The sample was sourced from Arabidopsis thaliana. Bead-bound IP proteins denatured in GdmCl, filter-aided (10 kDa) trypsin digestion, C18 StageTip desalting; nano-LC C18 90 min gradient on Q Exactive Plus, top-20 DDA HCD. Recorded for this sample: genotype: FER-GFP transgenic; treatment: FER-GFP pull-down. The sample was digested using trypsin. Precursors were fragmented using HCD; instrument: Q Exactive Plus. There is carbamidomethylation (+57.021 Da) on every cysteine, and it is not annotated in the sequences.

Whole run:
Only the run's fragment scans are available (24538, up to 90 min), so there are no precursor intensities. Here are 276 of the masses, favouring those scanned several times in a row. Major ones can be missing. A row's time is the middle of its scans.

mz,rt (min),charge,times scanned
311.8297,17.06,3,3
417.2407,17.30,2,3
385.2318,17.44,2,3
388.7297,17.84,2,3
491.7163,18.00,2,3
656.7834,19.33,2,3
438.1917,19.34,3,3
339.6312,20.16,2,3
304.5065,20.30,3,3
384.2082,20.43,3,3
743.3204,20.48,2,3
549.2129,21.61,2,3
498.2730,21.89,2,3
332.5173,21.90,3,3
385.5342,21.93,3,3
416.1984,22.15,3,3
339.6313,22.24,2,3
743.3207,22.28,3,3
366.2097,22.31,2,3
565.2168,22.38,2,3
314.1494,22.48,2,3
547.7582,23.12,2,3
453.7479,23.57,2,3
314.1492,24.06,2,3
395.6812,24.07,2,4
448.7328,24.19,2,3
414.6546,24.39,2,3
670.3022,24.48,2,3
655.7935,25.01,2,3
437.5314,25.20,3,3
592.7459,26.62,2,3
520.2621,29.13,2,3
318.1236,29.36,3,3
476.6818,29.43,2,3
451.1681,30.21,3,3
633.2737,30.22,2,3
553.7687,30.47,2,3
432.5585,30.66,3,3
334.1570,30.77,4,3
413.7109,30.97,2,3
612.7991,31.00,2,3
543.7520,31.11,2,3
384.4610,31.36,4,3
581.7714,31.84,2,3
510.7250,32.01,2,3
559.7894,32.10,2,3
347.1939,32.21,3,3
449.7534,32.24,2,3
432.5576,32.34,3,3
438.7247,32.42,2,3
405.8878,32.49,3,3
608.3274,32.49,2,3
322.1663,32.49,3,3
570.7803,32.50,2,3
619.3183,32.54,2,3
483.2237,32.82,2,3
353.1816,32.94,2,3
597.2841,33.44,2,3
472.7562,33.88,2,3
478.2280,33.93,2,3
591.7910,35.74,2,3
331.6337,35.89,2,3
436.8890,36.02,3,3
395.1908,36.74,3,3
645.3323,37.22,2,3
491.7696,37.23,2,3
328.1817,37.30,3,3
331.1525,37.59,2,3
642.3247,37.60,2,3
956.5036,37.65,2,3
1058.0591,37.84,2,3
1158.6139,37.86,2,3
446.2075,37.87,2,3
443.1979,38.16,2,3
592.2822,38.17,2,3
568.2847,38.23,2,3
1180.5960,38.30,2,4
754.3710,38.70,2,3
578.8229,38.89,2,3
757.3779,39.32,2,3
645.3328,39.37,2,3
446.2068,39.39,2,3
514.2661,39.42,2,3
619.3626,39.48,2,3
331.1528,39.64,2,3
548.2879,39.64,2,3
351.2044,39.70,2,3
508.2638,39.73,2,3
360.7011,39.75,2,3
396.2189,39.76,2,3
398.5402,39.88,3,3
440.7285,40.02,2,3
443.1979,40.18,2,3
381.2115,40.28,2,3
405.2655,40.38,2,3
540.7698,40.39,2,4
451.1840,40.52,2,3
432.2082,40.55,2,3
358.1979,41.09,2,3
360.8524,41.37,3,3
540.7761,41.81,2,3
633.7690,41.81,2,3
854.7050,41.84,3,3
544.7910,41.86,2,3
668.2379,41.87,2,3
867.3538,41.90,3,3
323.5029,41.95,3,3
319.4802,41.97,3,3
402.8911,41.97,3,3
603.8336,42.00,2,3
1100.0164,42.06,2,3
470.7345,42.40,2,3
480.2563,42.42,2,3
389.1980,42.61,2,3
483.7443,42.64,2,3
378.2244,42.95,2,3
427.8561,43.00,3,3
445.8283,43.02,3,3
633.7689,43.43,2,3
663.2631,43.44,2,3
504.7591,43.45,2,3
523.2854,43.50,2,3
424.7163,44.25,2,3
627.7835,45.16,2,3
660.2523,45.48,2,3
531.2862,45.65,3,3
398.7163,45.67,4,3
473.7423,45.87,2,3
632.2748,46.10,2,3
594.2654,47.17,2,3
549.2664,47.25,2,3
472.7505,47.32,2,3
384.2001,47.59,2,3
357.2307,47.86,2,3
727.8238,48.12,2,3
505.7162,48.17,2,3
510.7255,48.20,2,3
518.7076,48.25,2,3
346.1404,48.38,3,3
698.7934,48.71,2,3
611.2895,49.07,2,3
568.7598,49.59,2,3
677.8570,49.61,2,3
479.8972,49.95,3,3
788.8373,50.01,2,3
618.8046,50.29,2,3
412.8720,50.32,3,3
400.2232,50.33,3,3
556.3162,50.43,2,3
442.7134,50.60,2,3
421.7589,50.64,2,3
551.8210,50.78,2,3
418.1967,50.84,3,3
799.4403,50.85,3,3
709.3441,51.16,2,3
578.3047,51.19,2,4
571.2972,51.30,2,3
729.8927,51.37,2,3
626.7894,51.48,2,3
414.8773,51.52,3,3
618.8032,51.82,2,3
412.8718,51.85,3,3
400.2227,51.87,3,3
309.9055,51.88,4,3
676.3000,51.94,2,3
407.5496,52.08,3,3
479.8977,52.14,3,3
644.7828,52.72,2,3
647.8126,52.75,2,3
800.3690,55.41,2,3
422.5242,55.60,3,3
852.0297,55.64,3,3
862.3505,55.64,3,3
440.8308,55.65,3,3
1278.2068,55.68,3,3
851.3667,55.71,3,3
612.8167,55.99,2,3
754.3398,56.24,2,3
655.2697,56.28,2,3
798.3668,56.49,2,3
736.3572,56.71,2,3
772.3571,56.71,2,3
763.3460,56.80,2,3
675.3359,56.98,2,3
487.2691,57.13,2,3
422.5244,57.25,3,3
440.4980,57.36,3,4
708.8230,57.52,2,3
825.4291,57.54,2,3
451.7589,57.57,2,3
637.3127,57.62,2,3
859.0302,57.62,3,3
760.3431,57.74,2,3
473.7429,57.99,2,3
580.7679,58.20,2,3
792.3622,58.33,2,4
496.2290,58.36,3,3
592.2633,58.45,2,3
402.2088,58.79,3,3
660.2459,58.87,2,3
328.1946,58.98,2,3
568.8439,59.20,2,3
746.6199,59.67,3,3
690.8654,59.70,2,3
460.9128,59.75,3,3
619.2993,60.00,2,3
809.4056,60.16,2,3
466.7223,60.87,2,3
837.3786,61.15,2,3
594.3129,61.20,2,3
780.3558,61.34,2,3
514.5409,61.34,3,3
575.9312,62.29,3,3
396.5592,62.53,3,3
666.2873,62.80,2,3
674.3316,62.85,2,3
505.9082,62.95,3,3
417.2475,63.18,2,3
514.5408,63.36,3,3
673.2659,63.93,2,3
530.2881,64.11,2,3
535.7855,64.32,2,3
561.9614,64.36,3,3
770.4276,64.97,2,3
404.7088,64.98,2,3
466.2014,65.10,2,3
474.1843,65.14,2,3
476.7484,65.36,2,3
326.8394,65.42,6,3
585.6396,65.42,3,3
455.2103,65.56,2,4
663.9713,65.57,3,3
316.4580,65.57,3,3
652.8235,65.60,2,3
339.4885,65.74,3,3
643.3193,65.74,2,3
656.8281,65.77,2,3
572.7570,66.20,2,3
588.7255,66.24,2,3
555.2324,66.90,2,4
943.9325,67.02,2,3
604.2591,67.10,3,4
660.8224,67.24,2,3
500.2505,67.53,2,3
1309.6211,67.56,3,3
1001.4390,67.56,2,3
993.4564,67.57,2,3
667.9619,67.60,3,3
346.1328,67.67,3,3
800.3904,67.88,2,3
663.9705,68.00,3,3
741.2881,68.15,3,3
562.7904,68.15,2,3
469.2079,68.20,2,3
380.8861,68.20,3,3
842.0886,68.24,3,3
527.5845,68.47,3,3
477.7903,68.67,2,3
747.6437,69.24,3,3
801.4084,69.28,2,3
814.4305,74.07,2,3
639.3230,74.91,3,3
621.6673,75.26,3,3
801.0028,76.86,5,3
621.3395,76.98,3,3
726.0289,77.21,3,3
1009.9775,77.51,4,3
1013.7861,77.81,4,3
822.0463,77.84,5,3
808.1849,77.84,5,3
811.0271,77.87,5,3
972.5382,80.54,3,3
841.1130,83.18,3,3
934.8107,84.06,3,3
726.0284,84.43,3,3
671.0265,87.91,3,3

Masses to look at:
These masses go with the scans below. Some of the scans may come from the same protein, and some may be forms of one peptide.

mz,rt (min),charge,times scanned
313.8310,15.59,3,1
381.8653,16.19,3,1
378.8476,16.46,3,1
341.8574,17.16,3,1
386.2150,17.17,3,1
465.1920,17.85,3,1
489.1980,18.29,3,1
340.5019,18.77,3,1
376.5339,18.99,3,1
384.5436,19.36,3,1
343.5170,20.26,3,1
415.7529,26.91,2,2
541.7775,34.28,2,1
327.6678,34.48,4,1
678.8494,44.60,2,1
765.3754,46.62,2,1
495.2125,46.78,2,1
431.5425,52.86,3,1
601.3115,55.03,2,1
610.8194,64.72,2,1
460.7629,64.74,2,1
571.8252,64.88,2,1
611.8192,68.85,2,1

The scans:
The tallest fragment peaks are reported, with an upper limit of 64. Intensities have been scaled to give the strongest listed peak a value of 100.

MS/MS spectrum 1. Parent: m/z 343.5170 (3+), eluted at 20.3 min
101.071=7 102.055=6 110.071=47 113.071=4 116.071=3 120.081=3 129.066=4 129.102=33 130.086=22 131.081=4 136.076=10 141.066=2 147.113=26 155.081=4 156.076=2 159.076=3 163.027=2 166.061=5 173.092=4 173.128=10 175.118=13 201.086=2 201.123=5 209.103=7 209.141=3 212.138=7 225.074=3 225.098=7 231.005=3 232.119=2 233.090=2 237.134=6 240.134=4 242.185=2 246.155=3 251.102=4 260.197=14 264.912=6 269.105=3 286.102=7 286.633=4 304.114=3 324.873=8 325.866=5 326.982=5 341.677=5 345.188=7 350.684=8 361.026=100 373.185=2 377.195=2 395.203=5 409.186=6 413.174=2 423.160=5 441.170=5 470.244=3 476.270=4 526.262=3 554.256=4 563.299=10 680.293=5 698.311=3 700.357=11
ID: AGTVHSSELK
Assignment confidence: very high
Other candidates: n/a
Protein: Ribosomal RNA small subunit methyltransferase J (MAH20.10, Q93VT6)
Peak annotations:
* 101.071 = a2
* 102.055 = imm. E
* 110.071 = imm. H
* 129.066 = b2
* 129.102 = y1-H2O
* 130.086 = y1-NH3
* 147.113 = y1
* 242.185 = y2-H2O
* 260.197 = y2
* 286.102 = internal SSE-H2O
* 304.114 = internal SSE
* 341.677 = y6-H2O++
* 350.684 = y6++
* 395.203 = internal GTVH
* 441.170 = internal HSSE
* 470.244 = y9-H2O++
* 476.270 = y4
* 563.299 = y5
* 700.357 = y6

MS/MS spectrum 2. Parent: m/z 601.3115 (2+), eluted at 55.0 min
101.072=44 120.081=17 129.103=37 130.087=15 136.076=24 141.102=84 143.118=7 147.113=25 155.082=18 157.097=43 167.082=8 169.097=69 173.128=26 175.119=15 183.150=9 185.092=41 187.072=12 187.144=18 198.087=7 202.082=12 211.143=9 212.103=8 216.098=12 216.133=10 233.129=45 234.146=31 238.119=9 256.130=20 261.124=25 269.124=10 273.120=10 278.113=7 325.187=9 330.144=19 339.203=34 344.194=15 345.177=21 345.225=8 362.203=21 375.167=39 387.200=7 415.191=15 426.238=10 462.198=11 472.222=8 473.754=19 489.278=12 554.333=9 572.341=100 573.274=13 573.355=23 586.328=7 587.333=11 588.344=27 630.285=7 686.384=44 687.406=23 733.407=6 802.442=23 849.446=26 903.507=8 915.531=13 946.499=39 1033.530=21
ID: APSPYNPLQSK
Assignment confidence: very high
Other candidates: n/a
Protein: Photosystem I reaction center subunit VI-1, chloroplastic (PSAH1, Q9SUI7) (or a close relative)
Peak annotations:
* 101.072 = imm. Q
* 129.103 = y1-H2O
* 130.087 = y1-NH3
* 136.076 = imm. Y
* 141.102 = a2
* 147.113 = y1
* 157.097 = internal PS-CO
* 167.082 = internal PS-H2O
* 169.097 = b2
* 183.150 = internal PL-CO
* 185.092 = internal PS
* 198.087 = internal QS-H2O
* 211.143 = internal PL
* 212.103 = internal NP
* 216.098 = internal QS
* 216.133 = y2-H2O
* 233.129 = internal PY-CO
* 234.146 = y2
* 238.119 = b3-H2O
* 256.130 = b3
* 261.124 = internal PY
* 278.113 = internal YN
* 325.187 = internal NPL
* 339.203 = internal PLQ
* 344.194 = y3-H2O
* 345.177 = y3-NH3
* 362.203 = y3
* 375.167 = internal PYN
* 426.238 = internal PLQS
* 462.198 = internal SPYN
* 472.222 = internal PYNP
* 473.754 = y8++
* 554.333 = y5-H2O
* 572.341 = y5
* 630.285 = b6
* 686.384 = y6
* 849.446 = y7
* 946.499 = y8
* 1033.530 = y9

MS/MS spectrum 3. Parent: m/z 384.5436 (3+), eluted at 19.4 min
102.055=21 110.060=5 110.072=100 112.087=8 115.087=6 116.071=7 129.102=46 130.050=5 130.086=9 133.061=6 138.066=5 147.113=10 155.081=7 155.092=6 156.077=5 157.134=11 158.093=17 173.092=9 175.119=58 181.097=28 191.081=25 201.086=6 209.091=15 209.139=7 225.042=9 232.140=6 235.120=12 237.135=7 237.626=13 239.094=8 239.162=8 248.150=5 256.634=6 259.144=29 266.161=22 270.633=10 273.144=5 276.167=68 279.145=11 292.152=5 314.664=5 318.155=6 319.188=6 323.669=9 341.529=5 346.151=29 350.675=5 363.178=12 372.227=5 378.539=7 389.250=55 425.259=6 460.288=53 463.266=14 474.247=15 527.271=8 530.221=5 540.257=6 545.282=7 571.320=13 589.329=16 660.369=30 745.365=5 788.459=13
ID: EPHKAEALTR
Assignment confidence: very high
Other candidates: n/a
Protein: ATP synthase subunit epsilon, mitochondrial (At1g51650, Q96253)
Peak annotations:
* 102.055 = a1
* 110.072 = imm. H
* 112.087 = imm. R-NH3
* 158.093 = y1-NH3
* 173.092 = internal AE-CO
* 175.119 = y1
* 201.086 = internal AE
* 209.091 = b2-H2O
* 235.120 = internal PH
* 237.626 = b4-H2O++
* 266.161 = internal HK
* 273.144 = b5-H2O++
* 276.167 = y2
* 341.529 = y9+++
* 346.151 = b3-H2O
* 372.227 = y3-NH3
* 378.539 = p-H2O+++
* 389.250 = y3
* 460.288 = y4
* 463.266 = y8++
* 474.247 = b4-H2O
* 545.282 = b5-H2O
* 571.320 = y5-H2O
* 589.329 = y5
* 660.369 = y6
* 745.365 = b7-H2O
* 788.459 = y7

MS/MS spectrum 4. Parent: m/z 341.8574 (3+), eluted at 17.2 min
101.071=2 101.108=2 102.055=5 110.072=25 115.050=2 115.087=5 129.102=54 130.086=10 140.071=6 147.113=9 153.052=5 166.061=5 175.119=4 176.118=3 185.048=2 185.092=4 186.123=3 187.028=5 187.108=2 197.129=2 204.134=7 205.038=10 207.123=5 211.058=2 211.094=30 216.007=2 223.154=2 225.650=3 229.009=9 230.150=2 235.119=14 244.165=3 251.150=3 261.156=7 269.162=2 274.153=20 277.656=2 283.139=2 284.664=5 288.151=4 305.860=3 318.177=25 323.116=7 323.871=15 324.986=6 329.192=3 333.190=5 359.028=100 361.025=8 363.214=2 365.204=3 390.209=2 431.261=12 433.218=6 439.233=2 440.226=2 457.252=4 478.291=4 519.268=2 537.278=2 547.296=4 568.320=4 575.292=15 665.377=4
ID: ETKPHLGGGK
Assignment confidence: very high
Other candidates: n/a
Protein: FT-interacting protein 4 (FTIP4, Q9C8H3)
Peak annotations:
* 101.108 = imm. K
* 102.055 = a1
* 110.072 = imm. H
* 129.102 = y1-H2O
* 130.086 = y1-NH3
* 147.113 = y1
* 186.123 = y2-H2O
* 187.108 = y2-NH3
* 204.134 = y2
* 261.156 = y3
* 284.664 = y6++
* 288.151 = b5-H2O++
* 318.177 = y4
* 333.190 = y7++
* 363.214 = internal KPH
* 431.261 = y5
* 439.233 = b9++
* 519.268 = internal PHLGGG
* 568.320 = y6
* 575.292 = b5-H2O
* 665.377 = y7

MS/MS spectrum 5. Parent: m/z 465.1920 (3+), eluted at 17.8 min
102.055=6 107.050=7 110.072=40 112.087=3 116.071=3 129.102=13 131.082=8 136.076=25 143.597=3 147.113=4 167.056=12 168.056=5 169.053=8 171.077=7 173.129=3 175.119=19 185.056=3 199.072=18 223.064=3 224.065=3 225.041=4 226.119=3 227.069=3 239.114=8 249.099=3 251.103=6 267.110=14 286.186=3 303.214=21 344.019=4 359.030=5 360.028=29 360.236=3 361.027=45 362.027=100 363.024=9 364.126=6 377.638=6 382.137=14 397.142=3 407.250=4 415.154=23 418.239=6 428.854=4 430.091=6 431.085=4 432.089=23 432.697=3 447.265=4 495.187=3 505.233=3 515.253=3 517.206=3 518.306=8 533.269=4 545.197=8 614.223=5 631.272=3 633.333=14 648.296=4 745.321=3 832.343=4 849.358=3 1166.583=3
ID: HEDYSNDDDKR
Assignment confidence: very high
Other candidates: n/a
Protein: Pantothenate kinase 2 (PANK2, Q8L5Y9)
Peak annotations:
* 102.055 = imm. E
* 110.072 = imm. H
* 112.087 = imm. R-NH3
* 136.076 = imm. Y
* 143.597 = y2-NH3++
* 175.119 = y1
* 239.114 = a2
* 249.099 = b2-H2O
* 267.110 = b2
* 286.186 = y2-NH3
* 303.214 = y2
* 364.126 = b3-H2O
* 382.137 = b3
* 418.239 = y3
* 515.253 = y4-H2O
* 517.206 = a4
* 533.269 = y4
* 545.197 = b4
* 614.223 = b5-H2O
* 631.272 = y5-NH3
* 648.296 = y5
* 745.321 = y6-NH3
* 832.343 = y7-NH3
* 849.358 = y7

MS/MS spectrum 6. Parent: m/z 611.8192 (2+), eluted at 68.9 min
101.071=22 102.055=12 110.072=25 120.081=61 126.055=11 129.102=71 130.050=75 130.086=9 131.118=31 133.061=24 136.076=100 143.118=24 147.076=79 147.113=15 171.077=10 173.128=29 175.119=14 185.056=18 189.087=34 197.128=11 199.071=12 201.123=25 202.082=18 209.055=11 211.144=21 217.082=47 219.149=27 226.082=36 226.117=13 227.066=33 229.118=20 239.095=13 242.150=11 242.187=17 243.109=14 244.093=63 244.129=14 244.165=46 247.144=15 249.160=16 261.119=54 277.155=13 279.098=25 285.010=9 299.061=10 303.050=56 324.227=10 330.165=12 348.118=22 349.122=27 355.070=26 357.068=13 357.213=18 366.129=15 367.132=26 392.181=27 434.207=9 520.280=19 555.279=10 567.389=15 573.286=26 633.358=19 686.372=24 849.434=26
ID: SELKDLYINQ
Assignment confidence: very high
Other candidates: n/a
Protein: Small ribosomal subunit protein eS7y (RPS7B, Q9M885) (or a close relative)
Peak annotations:
* 101.071 = imm. Q
* 102.055 = imm. E
* 130.050 = y1-NH3
* 136.076 = imm. Y
* 147.076 = y1
* 189.087 = a2
* 199.071 = b2-H2O
* 217.082 = b2
* 243.109 = y2-H2O
* 244.093 = y2-NH3
* 261.119 = y2
* 330.165 = b3
* 357.213 = internal LKD
* 392.181 = internal DLY
* 520.280 = internal KDLY
* 555.279 = b5-H2O
* 573.286 = b5
* 686.372 = b6
* 849.434 = b7

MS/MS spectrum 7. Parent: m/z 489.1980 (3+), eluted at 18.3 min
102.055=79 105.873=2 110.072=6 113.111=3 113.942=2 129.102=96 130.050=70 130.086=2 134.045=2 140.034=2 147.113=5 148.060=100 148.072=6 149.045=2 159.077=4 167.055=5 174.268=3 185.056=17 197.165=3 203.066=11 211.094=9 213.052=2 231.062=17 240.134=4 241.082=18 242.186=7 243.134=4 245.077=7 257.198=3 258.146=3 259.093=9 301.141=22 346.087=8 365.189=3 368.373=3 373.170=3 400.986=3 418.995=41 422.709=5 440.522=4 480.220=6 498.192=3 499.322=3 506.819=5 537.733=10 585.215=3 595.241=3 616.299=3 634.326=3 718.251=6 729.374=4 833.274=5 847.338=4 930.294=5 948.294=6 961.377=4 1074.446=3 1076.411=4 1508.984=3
ID: LKKEDDDDDDEE
Assignment confidence: very high
Other candidates: n/a
Protein: Water stress and hypersensitive response domain-containing protein (AXX17_At2g41600, A0A178VUS5)
Peak annotations:
* 102.055 = imm. E
* 130.050 = y1-H2O
* 148.060 = y1
* 242.186 = b2
* 259.093 = y2-H2O
* 346.087 = internal DDD
* 365.189 = b6++
* 373.170 = internal KED
* 422.709 = b7++
* 480.220 = b8++
* 499.322 = b4
* 537.733 = b9++
* 595.241 = b10++
* 729.374 = b6
* 1074.446 = b9

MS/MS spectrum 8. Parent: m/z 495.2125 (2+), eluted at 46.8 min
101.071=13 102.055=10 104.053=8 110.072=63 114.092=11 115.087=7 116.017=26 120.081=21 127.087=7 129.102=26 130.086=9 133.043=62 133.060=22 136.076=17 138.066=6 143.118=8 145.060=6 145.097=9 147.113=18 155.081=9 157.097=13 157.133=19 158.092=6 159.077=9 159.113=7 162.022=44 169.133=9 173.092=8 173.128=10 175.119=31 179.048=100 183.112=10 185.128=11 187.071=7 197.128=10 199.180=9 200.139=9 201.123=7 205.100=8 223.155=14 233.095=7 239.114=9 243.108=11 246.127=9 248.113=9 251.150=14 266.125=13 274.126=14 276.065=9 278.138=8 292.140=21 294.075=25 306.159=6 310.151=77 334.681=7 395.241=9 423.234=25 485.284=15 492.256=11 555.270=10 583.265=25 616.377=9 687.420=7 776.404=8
ID: ATHICLDC
Assignment confidence: very high
Other candidates: n/a
Protein: Rubredoxin family protein (AN1_LOCUS22495, A0A5S9Y595)
Peak annotations:
* 110.072 = imm. H
* 133.043 = imm. C(cam)
* 145.097 = a2
* 155.081 = b2-H2O
* 173.092 = b2
* 179.048 = y1
* 276.065 = y2-H2O
* 292.140 = b5++
* 294.075 = y2
* 310.151 = b3
* 395.241 = a4
* 423.234 = b4
* 555.270 = a5
* 583.265 = b5

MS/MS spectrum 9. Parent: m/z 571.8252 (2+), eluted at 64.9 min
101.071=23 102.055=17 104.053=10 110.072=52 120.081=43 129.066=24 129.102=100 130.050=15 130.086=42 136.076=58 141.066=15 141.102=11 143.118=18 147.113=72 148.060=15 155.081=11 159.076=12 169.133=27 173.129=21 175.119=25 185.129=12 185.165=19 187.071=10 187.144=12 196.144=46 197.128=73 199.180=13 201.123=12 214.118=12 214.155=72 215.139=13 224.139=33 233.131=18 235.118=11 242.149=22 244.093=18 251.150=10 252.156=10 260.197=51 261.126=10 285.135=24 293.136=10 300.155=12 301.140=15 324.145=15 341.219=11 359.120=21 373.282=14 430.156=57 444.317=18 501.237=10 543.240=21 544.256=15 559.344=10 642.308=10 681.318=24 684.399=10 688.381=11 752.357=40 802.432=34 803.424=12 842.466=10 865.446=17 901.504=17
ID: QLVNEDAIIK
Assignment confidence: very high
Other candidates: n/a
Protein: Nicalin (At3g44330, A0A654FDL4)
Peak annotations:
* 101.071 = a1
* 102.055 = imm. E
* 129.102 = y1-H2O
* 130.086 = y1-NH3
* 147.113 = y1
* 214.155 = a2
* 224.139 = b2-H2O
* 242.149 = b2
* 260.197 = y2
* 300.155 = internal DAI
* 341.219 = b3
* 359.120 = internal NED
* 373.282 = y3
* 430.156 = internal NEDA
* 444.317 = y4
* 559.344 = y5
* 681.318 = b6-H2O
* 688.381 = y6
* 752.357 = b7-H2O
* 802.432 = y7
* 865.446 = b8-H2O
* 901.504 = y8

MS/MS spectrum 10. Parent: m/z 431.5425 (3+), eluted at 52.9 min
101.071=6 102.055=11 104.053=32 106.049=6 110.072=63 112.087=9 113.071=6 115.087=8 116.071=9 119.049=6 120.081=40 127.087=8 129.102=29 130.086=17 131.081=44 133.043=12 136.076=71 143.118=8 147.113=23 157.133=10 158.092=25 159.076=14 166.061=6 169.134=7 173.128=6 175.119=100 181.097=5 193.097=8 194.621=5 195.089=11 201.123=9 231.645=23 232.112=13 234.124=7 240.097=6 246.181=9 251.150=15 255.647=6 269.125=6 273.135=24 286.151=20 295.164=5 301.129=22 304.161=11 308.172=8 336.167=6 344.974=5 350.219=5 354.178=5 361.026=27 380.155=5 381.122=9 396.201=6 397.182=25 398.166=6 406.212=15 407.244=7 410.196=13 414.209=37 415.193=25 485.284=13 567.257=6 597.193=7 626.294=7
ID: VLHGMEGYCVK
Assignment confidence: very high
Other candidates: n/a
Protein: T-complex protein 1 subunit delta (CCT4, Q9LV21)
Peak annotations:
* 102.055 = imm. E
* 104.053 = imm. M
* 110.072 = imm. H
* 129.102 = y1-H2O
* 130.086 = y1-NH3
* 133.043 = imm. C(cam)
* 136.076 = imm. Y
* 147.113 = y1
* 246.181 = y2
* 308.172 = internal LHG
* 350.219 = b3
* 381.122 = internal GYC
* 406.212 = y3
* 407.244 = b4
* 626.294 = y5

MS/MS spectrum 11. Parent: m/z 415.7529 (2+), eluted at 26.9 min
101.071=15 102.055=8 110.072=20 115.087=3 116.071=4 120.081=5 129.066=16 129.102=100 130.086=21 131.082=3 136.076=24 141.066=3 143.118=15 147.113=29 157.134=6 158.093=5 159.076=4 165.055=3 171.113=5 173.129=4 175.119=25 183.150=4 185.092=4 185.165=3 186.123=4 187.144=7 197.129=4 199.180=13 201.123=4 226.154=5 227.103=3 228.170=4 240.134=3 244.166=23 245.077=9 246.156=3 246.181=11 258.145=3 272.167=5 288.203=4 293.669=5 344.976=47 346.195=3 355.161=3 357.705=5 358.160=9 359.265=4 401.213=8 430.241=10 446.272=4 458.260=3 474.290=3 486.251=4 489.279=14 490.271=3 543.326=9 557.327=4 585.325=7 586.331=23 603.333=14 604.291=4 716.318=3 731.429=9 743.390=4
ID: VKEDIVK
Assignment confidence: very high
Other candidates: n/a
Protein: Short-chain dehydrogenase TIC 32, chloroplastic (TIC32, A2RVM0)
Peak annotations:
* 102.055 = imm. E
* 129.102 = y1-H2O
* 130.086 = y1-NH3
* 147.113 = y1
* 228.170 = b2
* 246.181 = y2
* 357.705 = y6-NH3++
* 359.265 = y3
* 474.290 = y4
* 557.327 = a5
* 585.325 = b5
* 603.333 = y5
* 731.429 = y6

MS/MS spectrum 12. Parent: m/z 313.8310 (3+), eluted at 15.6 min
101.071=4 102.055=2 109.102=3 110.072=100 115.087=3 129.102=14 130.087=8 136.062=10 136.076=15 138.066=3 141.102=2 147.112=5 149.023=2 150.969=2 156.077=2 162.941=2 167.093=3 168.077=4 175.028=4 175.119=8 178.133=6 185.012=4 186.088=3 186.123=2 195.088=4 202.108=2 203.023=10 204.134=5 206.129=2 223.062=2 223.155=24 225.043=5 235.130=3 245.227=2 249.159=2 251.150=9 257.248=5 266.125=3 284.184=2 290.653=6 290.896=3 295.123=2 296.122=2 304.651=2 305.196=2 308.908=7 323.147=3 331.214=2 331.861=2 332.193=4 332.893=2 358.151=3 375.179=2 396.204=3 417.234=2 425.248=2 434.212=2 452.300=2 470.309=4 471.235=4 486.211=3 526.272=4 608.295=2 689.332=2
ID: HIYGHQGK
Assignment confidence: very high
Other candidates: n/a
Protein: Nicalin (At3g44330, A0A654FDL4)
Peak annotations:
* 101.071 = imm. Q
* 110.072 = imm. H
* 129.102 = y1-H2O
* 130.087 = y1-NH3
* 136.076 = imm. Y
* 147.112 = y1
* 167.093 = internal GH-CO
* 186.088 = internal QG
* 186.123 = y2-H2O
* 195.088 = internal GH
* 204.134 = y2
* 223.155 = a2
* 235.130 = y4++
* 251.150 = b2
* 266.125 = internal HQ
* 304.651 = b5++
* 323.147 = internal GHQ
* 332.193 = y3
* 358.151 = internal YGH
* 396.204 = b3-H2O
* 471.235 = b4
* 486.211 = internal YGHQ
* 526.272 = y5
* 608.295 = b5
* 689.332 = y6

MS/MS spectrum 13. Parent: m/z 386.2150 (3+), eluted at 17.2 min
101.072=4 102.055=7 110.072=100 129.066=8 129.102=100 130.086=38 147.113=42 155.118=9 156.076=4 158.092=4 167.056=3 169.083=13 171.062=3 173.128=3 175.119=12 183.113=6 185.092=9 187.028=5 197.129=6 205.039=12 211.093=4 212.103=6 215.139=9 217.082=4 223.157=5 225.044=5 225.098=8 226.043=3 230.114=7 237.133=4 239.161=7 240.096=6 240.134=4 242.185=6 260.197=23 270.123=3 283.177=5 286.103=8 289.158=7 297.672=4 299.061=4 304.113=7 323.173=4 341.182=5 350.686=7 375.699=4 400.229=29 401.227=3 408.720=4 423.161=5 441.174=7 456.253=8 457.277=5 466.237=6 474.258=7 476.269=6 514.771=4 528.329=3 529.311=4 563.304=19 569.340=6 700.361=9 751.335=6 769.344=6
Compared with scan 1, this peptide measures about 128.09 Da heavier. Recurring here: scan 1's y1, y2, y4, y5, y6 and y6++.
ID: KAGTVHSSELK
Assignment confidence: very high
Other candidates: n/a
Protein: Ribosomal RNA small subunit methyltransferase J (MAH20.10, Q93VT6)
Peak annotations:
* 101.072 = internal AG-CO
* 102.055 = imm. E
* 110.072 = imm. H
* 129.066 = internal AG
* 129.102 = y1-H2O
* 130.086 = y1-NH3
* 147.113 = y1
* 183.113 = b2-NH3
* 212.103 = internal AGT-H2O
* 217.082 = internal SE
* 225.098 = internal HS
* 230.114 = internal AGT
* 237.133 = internal VH
* 240.134 = b3-NH3
* 242.185 = y2-H2O
* 260.197 = y2
* 286.103 = internal SSE-H2O
* 289.158 = b6-NH3++
* 297.672 = b6++
* 304.113 = internal SSE
* 350.686 = y6++
* 375.699 = b8-H2O++
* 441.174 = internal HSSE
* 457.277 = b5
* 476.269 = y4
* 514.771 = y10++
* 563.304 = y5
* 700.361 = y6

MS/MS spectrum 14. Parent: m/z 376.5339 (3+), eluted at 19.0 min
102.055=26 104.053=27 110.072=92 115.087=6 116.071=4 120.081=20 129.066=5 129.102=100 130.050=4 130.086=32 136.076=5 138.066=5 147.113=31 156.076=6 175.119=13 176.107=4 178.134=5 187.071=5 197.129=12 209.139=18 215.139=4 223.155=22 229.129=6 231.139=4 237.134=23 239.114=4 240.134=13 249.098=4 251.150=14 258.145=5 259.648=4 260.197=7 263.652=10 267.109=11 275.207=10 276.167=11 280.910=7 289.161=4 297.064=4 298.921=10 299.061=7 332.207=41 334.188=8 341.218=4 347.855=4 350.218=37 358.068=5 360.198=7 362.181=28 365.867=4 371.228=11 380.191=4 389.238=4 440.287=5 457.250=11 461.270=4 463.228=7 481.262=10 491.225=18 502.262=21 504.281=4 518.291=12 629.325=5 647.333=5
ID: HVIMEGGEKK
Assignment confidence: very high
Other candidates: n/a
Protein: FT-interacting protein 4 (FTIP4, Q9C8H3)
Peak annotations:
* 102.055 = imm. E
* 104.053 = imm. M
* 110.072 = imm. H
* 129.102 = y1-H2O
* 130.086 = y1-NH3
* 147.113 = y1
* 187.071 = internal EG
* 209.139 = a2
* 231.139 = y4++
* 237.134 = b2
* 240.134 = internal EK-H2O
* 258.145 = internal EK
* 259.648 = y5++
* 275.207 = y2
* 332.207 = b3-H2O
* 350.218 = b3
* 461.270 = y4
* 481.262 = b4
* 518.291 = y5
* 629.325 = y6-H2O
* 647.333 = y6

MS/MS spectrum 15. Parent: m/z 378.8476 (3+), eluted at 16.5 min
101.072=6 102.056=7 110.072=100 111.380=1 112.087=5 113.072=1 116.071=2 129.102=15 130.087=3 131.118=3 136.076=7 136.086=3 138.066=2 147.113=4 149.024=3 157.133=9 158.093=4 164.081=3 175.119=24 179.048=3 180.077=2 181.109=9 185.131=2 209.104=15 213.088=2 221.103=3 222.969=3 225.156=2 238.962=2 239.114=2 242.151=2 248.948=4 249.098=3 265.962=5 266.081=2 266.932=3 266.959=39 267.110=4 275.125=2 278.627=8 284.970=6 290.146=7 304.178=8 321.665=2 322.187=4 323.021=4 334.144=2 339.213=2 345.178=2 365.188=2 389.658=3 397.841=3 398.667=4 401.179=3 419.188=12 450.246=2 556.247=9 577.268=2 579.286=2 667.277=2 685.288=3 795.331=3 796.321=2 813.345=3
ID: HALQEHEDR
Assignment confidence: very high
Other candidates: n/a
Protein: Enhanced ethylene response protein 5 (EER5, Q8GWE6)
Peak annotations:
* 101.072 = imm. Q
* 102.056 = imm. E
* 110.072 = imm. H
* 112.087 = imm. R-NH3
* 158.093 = y1-NH3
* 175.119 = y1
* 181.109 = a2
* 209.104 = b2
* 239.114 = internal EH-CO
* 242.151 = internal LQ
* 249.098 = internal EH-H2O
* 267.110 = internal EH
* 278.627 = y4++
* 290.146 = y2
* 304.178 = b3-H2O
* 322.187 = b3
* 334.144 = y5-H2O++
* 398.667 = y6-NH3++
* 401.179 = y3-H2O
* 419.188 = y3
* 450.246 = b4
* 556.247 = y4
* 579.286 = b5
* 667.277 = y5-H2O
* 685.288 = y5
* 795.331 = y6-H2O
* 796.321 = y6-NH3
* 813.345 = y6

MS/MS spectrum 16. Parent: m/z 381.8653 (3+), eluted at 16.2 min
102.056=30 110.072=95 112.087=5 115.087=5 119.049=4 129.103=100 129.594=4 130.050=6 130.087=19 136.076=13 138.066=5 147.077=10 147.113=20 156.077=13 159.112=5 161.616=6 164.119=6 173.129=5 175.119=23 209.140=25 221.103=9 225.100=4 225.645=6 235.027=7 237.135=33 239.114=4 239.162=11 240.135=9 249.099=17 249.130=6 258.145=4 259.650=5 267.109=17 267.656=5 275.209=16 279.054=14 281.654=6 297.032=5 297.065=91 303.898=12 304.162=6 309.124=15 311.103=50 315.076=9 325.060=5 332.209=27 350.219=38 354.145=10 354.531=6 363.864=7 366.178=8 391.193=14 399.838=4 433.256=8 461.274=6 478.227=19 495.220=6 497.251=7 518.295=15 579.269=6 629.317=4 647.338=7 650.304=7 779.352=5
Against scan 14, this peptide measures about 15.99 Da heavier. The peaks in common include scan 14's b2, b3, y1, y2, y4, y5, y5++ and y6. Shifted by that mass: that scan's b4 to 497.251.
ID: HVIM(ox)EGGEKK
Assignment confidence: very high
Other candidates: n/a
Protein: FT-interacting protein 4 (FTIP4, Q9C8H3)
Peak annotations:
* 102.056 = imm. E
* 110.072 = imm. H
* 129.103 = y1-H2O
* 129.594 = y2-NH3++
* 130.087 = y1-NH3
* 147.113 = y1
* 209.140 = a2
* 237.135 = b2
* 249.130 = b4++
* 259.650 = y5++
* 275.209 = y2
* 332.209 = b3-H2O
* 350.219 = b3
* 433.256 = b4-CH4SO
* 461.274 = y4
* 497.251 = b4
* 518.295 = y5
* 647.338 = y6

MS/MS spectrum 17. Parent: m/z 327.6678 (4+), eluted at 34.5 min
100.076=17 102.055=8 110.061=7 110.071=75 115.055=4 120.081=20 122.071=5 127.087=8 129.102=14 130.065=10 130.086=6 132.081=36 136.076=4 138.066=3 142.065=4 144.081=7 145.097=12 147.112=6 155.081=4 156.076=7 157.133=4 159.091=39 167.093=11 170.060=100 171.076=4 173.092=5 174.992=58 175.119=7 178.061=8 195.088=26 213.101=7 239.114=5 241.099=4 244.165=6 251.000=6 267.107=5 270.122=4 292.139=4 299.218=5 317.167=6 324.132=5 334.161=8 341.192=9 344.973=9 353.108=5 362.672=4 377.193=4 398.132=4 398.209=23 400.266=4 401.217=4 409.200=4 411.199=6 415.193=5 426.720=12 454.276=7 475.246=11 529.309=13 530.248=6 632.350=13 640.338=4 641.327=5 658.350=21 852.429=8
ID: WATPGHEERPK
Assignment confidence: very high
Other candidates: n/a
Protein: hypothetical protein (AT9943_LOCUS9219, A0A7G2EJD8)
Peak annotations:
* 102.055 = imm. E
* 110.071 = imm. H
* 129.102 = y1-H2O
* 130.086 = y1-NH3
* 147.112 = y1
* 159.091 = imm. W
* 244.165 = y2
* 292.139 = internal PGH
* 317.167 = y8+++
* 324.132 = internal GHE
* 398.209 = y6++
* 400.266 = y3
* 415.193 = internal EER
* 426.720 = y7++
* 475.246 = y8++
* 529.309 = y4
* 640.338 = y5-H2O
* 641.327 = y5-NH3
* 658.350 = y5
* 852.429 = y7

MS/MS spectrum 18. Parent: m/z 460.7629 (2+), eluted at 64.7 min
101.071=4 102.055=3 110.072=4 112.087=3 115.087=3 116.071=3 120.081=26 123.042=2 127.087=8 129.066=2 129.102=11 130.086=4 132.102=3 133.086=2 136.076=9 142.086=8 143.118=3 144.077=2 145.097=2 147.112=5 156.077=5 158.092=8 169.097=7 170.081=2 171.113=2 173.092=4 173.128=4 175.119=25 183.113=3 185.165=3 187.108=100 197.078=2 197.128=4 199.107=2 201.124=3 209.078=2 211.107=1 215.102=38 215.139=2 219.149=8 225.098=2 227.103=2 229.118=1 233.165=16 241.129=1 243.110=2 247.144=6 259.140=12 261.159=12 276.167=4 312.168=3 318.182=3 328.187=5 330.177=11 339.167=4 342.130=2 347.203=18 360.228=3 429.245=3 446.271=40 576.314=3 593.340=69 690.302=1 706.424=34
ID: DVIFVATR
Assignment confidence: very high
Other candidates: n/a
Protein: Small ribosomal subunit protein eS7y (RPS7B, Q9M885)
Peak annotations:
* 112.087 = imm. R-NH3
* 120.081 = imm. F
* 143.118 = internal VA-CO
* 145.097 = internal AT-CO
* 158.092 = y1-NH3
* 171.113 = internal VA
* 173.092 = internal AT
* 175.119 = y1
* 187.108 = a2
* 215.102 = b2
* 219.149 = internal FV-CO
* 233.165 = internal IF-CO
* 247.144 = internal FV
* 259.140 = y2-NH3
* 261.159 = internal IF
* 276.167 = y2
* 318.182 = internal FVA
* 328.187 = b3
* 330.177 = y3-NH3
* 347.203 = y3
* 360.228 = internal VIF
* 429.245 = y4-NH3
* 446.271 = y4
* 576.314 = y5-NH3
* 593.340 = y5
* 706.424 = y6

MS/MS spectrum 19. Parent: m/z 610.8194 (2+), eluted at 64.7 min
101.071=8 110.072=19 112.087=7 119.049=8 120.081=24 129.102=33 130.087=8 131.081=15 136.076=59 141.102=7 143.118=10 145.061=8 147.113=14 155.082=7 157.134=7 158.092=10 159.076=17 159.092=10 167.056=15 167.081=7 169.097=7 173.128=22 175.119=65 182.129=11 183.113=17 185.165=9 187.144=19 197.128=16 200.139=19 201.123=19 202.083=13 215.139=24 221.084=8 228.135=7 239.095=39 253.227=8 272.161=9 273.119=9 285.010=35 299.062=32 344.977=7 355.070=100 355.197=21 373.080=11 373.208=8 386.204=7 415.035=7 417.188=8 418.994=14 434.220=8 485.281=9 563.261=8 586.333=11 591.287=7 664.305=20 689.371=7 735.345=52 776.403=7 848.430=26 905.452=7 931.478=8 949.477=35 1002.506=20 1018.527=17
ID: SAITLATECVR
Assignment confidence: very high
Other candidates: n/a
Protein: T-complex protein 1 subunit delta (CCT4, Q9LV21)
Peak annotations:
* 112.087 = imm. R-NH3
* 131.081 = a2
* 158.092 = y1-NH3
* 159.076 = b2
* 175.119 = y1
* 272.161 = b3
* 355.197 = b4-H2O
* 373.208 = b4
* 417.188 = y3-NH3
* 434.220 = y3
* 563.261 = y4
* 664.305 = y5
* 735.345 = y6
* 848.430 = y7
* 949.477 = y8

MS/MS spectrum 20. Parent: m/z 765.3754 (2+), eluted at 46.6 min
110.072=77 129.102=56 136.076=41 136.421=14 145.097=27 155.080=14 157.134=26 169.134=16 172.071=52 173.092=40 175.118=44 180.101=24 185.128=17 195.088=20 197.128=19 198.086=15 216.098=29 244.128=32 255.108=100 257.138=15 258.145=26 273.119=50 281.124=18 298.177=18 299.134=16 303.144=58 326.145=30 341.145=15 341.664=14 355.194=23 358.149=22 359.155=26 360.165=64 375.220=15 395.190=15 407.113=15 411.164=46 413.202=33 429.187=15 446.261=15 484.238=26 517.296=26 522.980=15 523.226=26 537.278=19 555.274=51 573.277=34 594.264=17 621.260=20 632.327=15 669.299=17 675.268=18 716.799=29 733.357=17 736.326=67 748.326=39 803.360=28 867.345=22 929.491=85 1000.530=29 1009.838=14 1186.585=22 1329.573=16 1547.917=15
ID: GNTAADAPVTDAAVEK
Assignment confidence: very high
Other candidates: n/a
Protein: Histone H1.1 (At1g06760, P26568)
Peak annotations:
* 129.102 = y1-H2O
* 172.071 = b2
* 244.128 = internal TAA
* 255.108 = b3-H2O
* 258.145 = y2-H2O
* 273.119 = b3
* 298.177 = internal PVT
* 326.145 = b4-H2O
* 359.155 = internal TAAD
* 375.220 = y3
* 413.202 = internal PVTD
* 446.261 = y4
* 484.238 = internal PVTDA
* 517.296 = y5
* 555.274 = internal PVTDAA
* 632.327 = y6
* 929.491 = y9
* 1000.530 = y10
* 1186.585 = y12

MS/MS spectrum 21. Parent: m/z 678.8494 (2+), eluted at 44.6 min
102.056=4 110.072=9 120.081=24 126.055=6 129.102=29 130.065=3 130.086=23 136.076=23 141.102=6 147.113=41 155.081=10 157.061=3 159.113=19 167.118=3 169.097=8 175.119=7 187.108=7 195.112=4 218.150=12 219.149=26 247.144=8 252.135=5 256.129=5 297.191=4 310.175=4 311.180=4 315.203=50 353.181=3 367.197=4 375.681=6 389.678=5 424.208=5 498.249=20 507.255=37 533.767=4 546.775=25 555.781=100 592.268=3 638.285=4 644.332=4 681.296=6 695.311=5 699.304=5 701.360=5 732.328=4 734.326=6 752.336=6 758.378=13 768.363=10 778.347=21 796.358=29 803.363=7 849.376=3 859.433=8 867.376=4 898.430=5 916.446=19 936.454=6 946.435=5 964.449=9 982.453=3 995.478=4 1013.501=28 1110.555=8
ID: FVPPGTGGGGGGTPAK
Assignment confidence: very high
Other candidates: n/a
Protein: Cytochrome b6-f complex iron-sulfur subunit, chloroplastic (petC, Q9ZR03)
Peak annotations:
* 120.081 = imm. F
* 129.102 = y1-H2O
* 130.086 = y1-NH3
* 141.102 = internal PA-CO
* 147.113 = y1
* 155.081 = internal PG
* 167.118 = internal PP-CO
* 169.097 = internal PA
* 195.112 = internal PP
* 218.150 = y2
* 219.149 = a2
* 247.144 = b2
* 252.135 = internal PPG
* 256.129 = internal PGT
* 297.191 = y3-H2O
* 315.203 = y3
* 353.181 = internal PPGT
* 498.249 = y13-H2O++
* 507.255 = y13++
* 546.775 = y14-H2O++
* 555.781 = y14++
* 644.332 = y8
* 701.360 = y9
* 758.378 = y10
* 859.433 = y11
* 898.430 = y12-H2O
* 916.446 = y12
* 1013.501 = y13
* 1110.555 = y14

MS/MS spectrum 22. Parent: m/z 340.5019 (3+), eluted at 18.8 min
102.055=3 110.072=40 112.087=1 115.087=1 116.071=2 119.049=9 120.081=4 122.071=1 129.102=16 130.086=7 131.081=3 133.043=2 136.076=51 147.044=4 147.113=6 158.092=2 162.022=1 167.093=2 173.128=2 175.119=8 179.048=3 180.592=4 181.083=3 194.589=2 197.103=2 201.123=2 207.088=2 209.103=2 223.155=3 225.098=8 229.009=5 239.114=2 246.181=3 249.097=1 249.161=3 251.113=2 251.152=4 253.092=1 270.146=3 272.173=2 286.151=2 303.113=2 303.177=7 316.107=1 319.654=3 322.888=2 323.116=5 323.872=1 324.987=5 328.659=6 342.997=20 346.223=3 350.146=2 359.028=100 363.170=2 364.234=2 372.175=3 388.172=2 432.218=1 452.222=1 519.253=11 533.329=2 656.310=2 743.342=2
ID: YLSHSEQR
Assignment confidence: very high
Other candidates: n/a
Protein: Cyanate hydratase (CYN, O22683)
Peak annotations:
* 102.055 = imm. E
* 110.072 = imm. H
* 112.087 = imm. R-NH3
* 136.076 = imm. Y
* 158.092 = y1-NH3
* 175.119 = y1
* 249.161 = a2
* 286.151 = y2-NH3
* 303.177 = y2
* 319.654 = y5-H2O++
* 328.659 = y5++
* 363.170 = y6-H2O++
* 372.175 = y6++
* 432.218 = y3
* 519.253 = y4
* 656.310 = y5
* 743.342 = y6

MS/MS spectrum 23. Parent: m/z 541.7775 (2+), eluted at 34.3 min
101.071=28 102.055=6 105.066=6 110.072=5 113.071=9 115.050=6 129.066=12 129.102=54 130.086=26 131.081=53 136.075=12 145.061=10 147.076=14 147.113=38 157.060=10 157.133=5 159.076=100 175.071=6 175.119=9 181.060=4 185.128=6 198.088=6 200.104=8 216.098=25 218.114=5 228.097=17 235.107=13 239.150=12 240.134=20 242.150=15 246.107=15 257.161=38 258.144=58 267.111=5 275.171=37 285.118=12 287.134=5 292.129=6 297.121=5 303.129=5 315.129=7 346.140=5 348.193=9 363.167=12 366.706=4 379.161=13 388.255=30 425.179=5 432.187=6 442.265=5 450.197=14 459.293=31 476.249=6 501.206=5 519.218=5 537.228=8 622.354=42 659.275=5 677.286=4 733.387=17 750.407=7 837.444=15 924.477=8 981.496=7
ID: TGSSQYAIQK
Assignment confidence: very high
Other candidates: n/a
Protein: Histone H1.1 (At1g06760, P26568) (or a close relative)
Peak annotations:
* 101.071 = imm. Q
* 129.102 = y1-H2O
* 130.086 = y1-NH3
* 131.081 = a2
* 136.075 = imm. Y
* 145.061 = internal GS
* 147.076 = internal SS-CO
* 147.113 = y1
* 157.060 = internal SS-H2O
* 157.133 = internal AI-CO
* 159.076 = b2
* 175.071 = internal SS
* 185.128 = internal AI
* 198.088 = internal SQ-H2O
* 216.098 = internal SQ
* 218.114 = a3
* 228.097 = b3-H2O
* 235.107 = internal YA
* 242.150 = internal IQ
* 246.107 = b3
* 257.161 = y2-H2O
* 258.144 = y2-NH3
* 275.171 = y2
* 285.118 = internal SSQ-H2O
* 292.129 = internal QY
* 303.129 = internal SSQ
* 315.129 = b4-H2O
* 348.193 = internal YAI
* 363.167 = internal QYA
* 379.161 = internal SQY
* 388.255 = y3
* 442.265 = y4-NH3
* 450.197 = internal SQYA
* 459.293 = y4
* 476.249 = internal QYAI
* 622.354 = y5
* 677.286 = b7-H2O
* 733.387 = y6-NH3
* 750.407 = y6
* 837.444 = y7
* 924.477 = y8
* 981.496 = y9

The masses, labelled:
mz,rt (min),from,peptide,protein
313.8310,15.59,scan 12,HIYGHQGK,Nicalin (A0A654FDL4)
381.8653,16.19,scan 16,HVIM(ox)EGGEKK,FTIP4
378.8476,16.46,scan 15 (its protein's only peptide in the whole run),HALQEHEDR,EER5 (rests on one peptide)
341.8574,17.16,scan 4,ETKPHLGGGK,FTIP4
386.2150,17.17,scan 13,KAGTVHSSELK,MAH20.10
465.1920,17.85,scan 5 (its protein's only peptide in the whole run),HEDYSNDDDKR,PANK2 (rests on one peptide)
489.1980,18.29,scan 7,LKKEDDDDDDEE,Water stress and hypersensitive response domain-containing protein (A0A178VUS5)
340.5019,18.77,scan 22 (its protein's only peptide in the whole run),YLSHSEQR,CYN (rests on one peptide)
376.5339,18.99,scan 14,HVIMEGGEKK,FTIP4
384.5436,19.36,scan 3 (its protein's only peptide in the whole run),EPHKAEALTR,At1g51650 (rests on one peptide)
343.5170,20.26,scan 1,AGTVHSSELK,MAH20.10
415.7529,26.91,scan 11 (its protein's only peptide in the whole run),VKEDIVK,TIC32 (rests on one peptide)
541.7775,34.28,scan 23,TGSSQYAIQK,At1g06760 (or a close relative)
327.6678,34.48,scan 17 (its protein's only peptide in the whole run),WATPGHEERPK,hypothetical protein (A0A7G2EJD8) (rests on one peptide)
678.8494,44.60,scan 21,FVPPGTGGGGGGTPAK,petC
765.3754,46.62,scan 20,GNTAADAPVTDAAVEK,At1g06760
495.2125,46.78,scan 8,ATHICLDC,Rubredoxin family protein (A0A5S9Y595)
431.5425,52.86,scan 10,VLHGMEGYCVK,CCT4
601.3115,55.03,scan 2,APSPYNPLQSK,PSAH1 (or a close relative)
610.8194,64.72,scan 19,SAITLATECVR,CCT4
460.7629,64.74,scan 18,DVIFVATR,RPS7B
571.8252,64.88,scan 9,QLVNEDAIIK,Nicalin (A0A654FDL4)
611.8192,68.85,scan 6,SELKDLYINQ,RPS7B (or a close relative)

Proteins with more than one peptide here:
- Scans 1 and 13: 2 peptides of Ribosomal RNA small subunit methyltransferase J (MAH20.10, Q93VT6). These scans cover residues 168-178 of its 346 residues.
- Scans 4, 14 and 16: 2 peptides of FT-interacting protein 4 (FTIP4, Q9C8H3). These scans cover residues 13-22 and 310-319 of its 776 residues.
- Scans 6 and 18: 2 peptides of Small ribosomal subunit protein eS7y (RPS7B, Q9M885). These scans cover residues 39-48 and 92-99 of its 191 residues. 1 of the peptides could also come from a close relative.
- Scans 9 and 12: 2 peptides of Nicalin (At3g44330, A0A654FDL4). These scans cover residues 406-415 and 427-434 of its 565 residues.
- Scans 10 and 19: 2 peptides of T-complex protein 1 subunit delta (CCT4, Q9LV21). These scans cover residues 439-449 and 514-524 of its 536 residues.
- Scans 20 and 23: 2 peptides of Histone H1.1 (At1g06760, P26568). These scans cover residues 14-29 and 80-89 of its 274 residues. 1 of the peptides could also come from a close relative.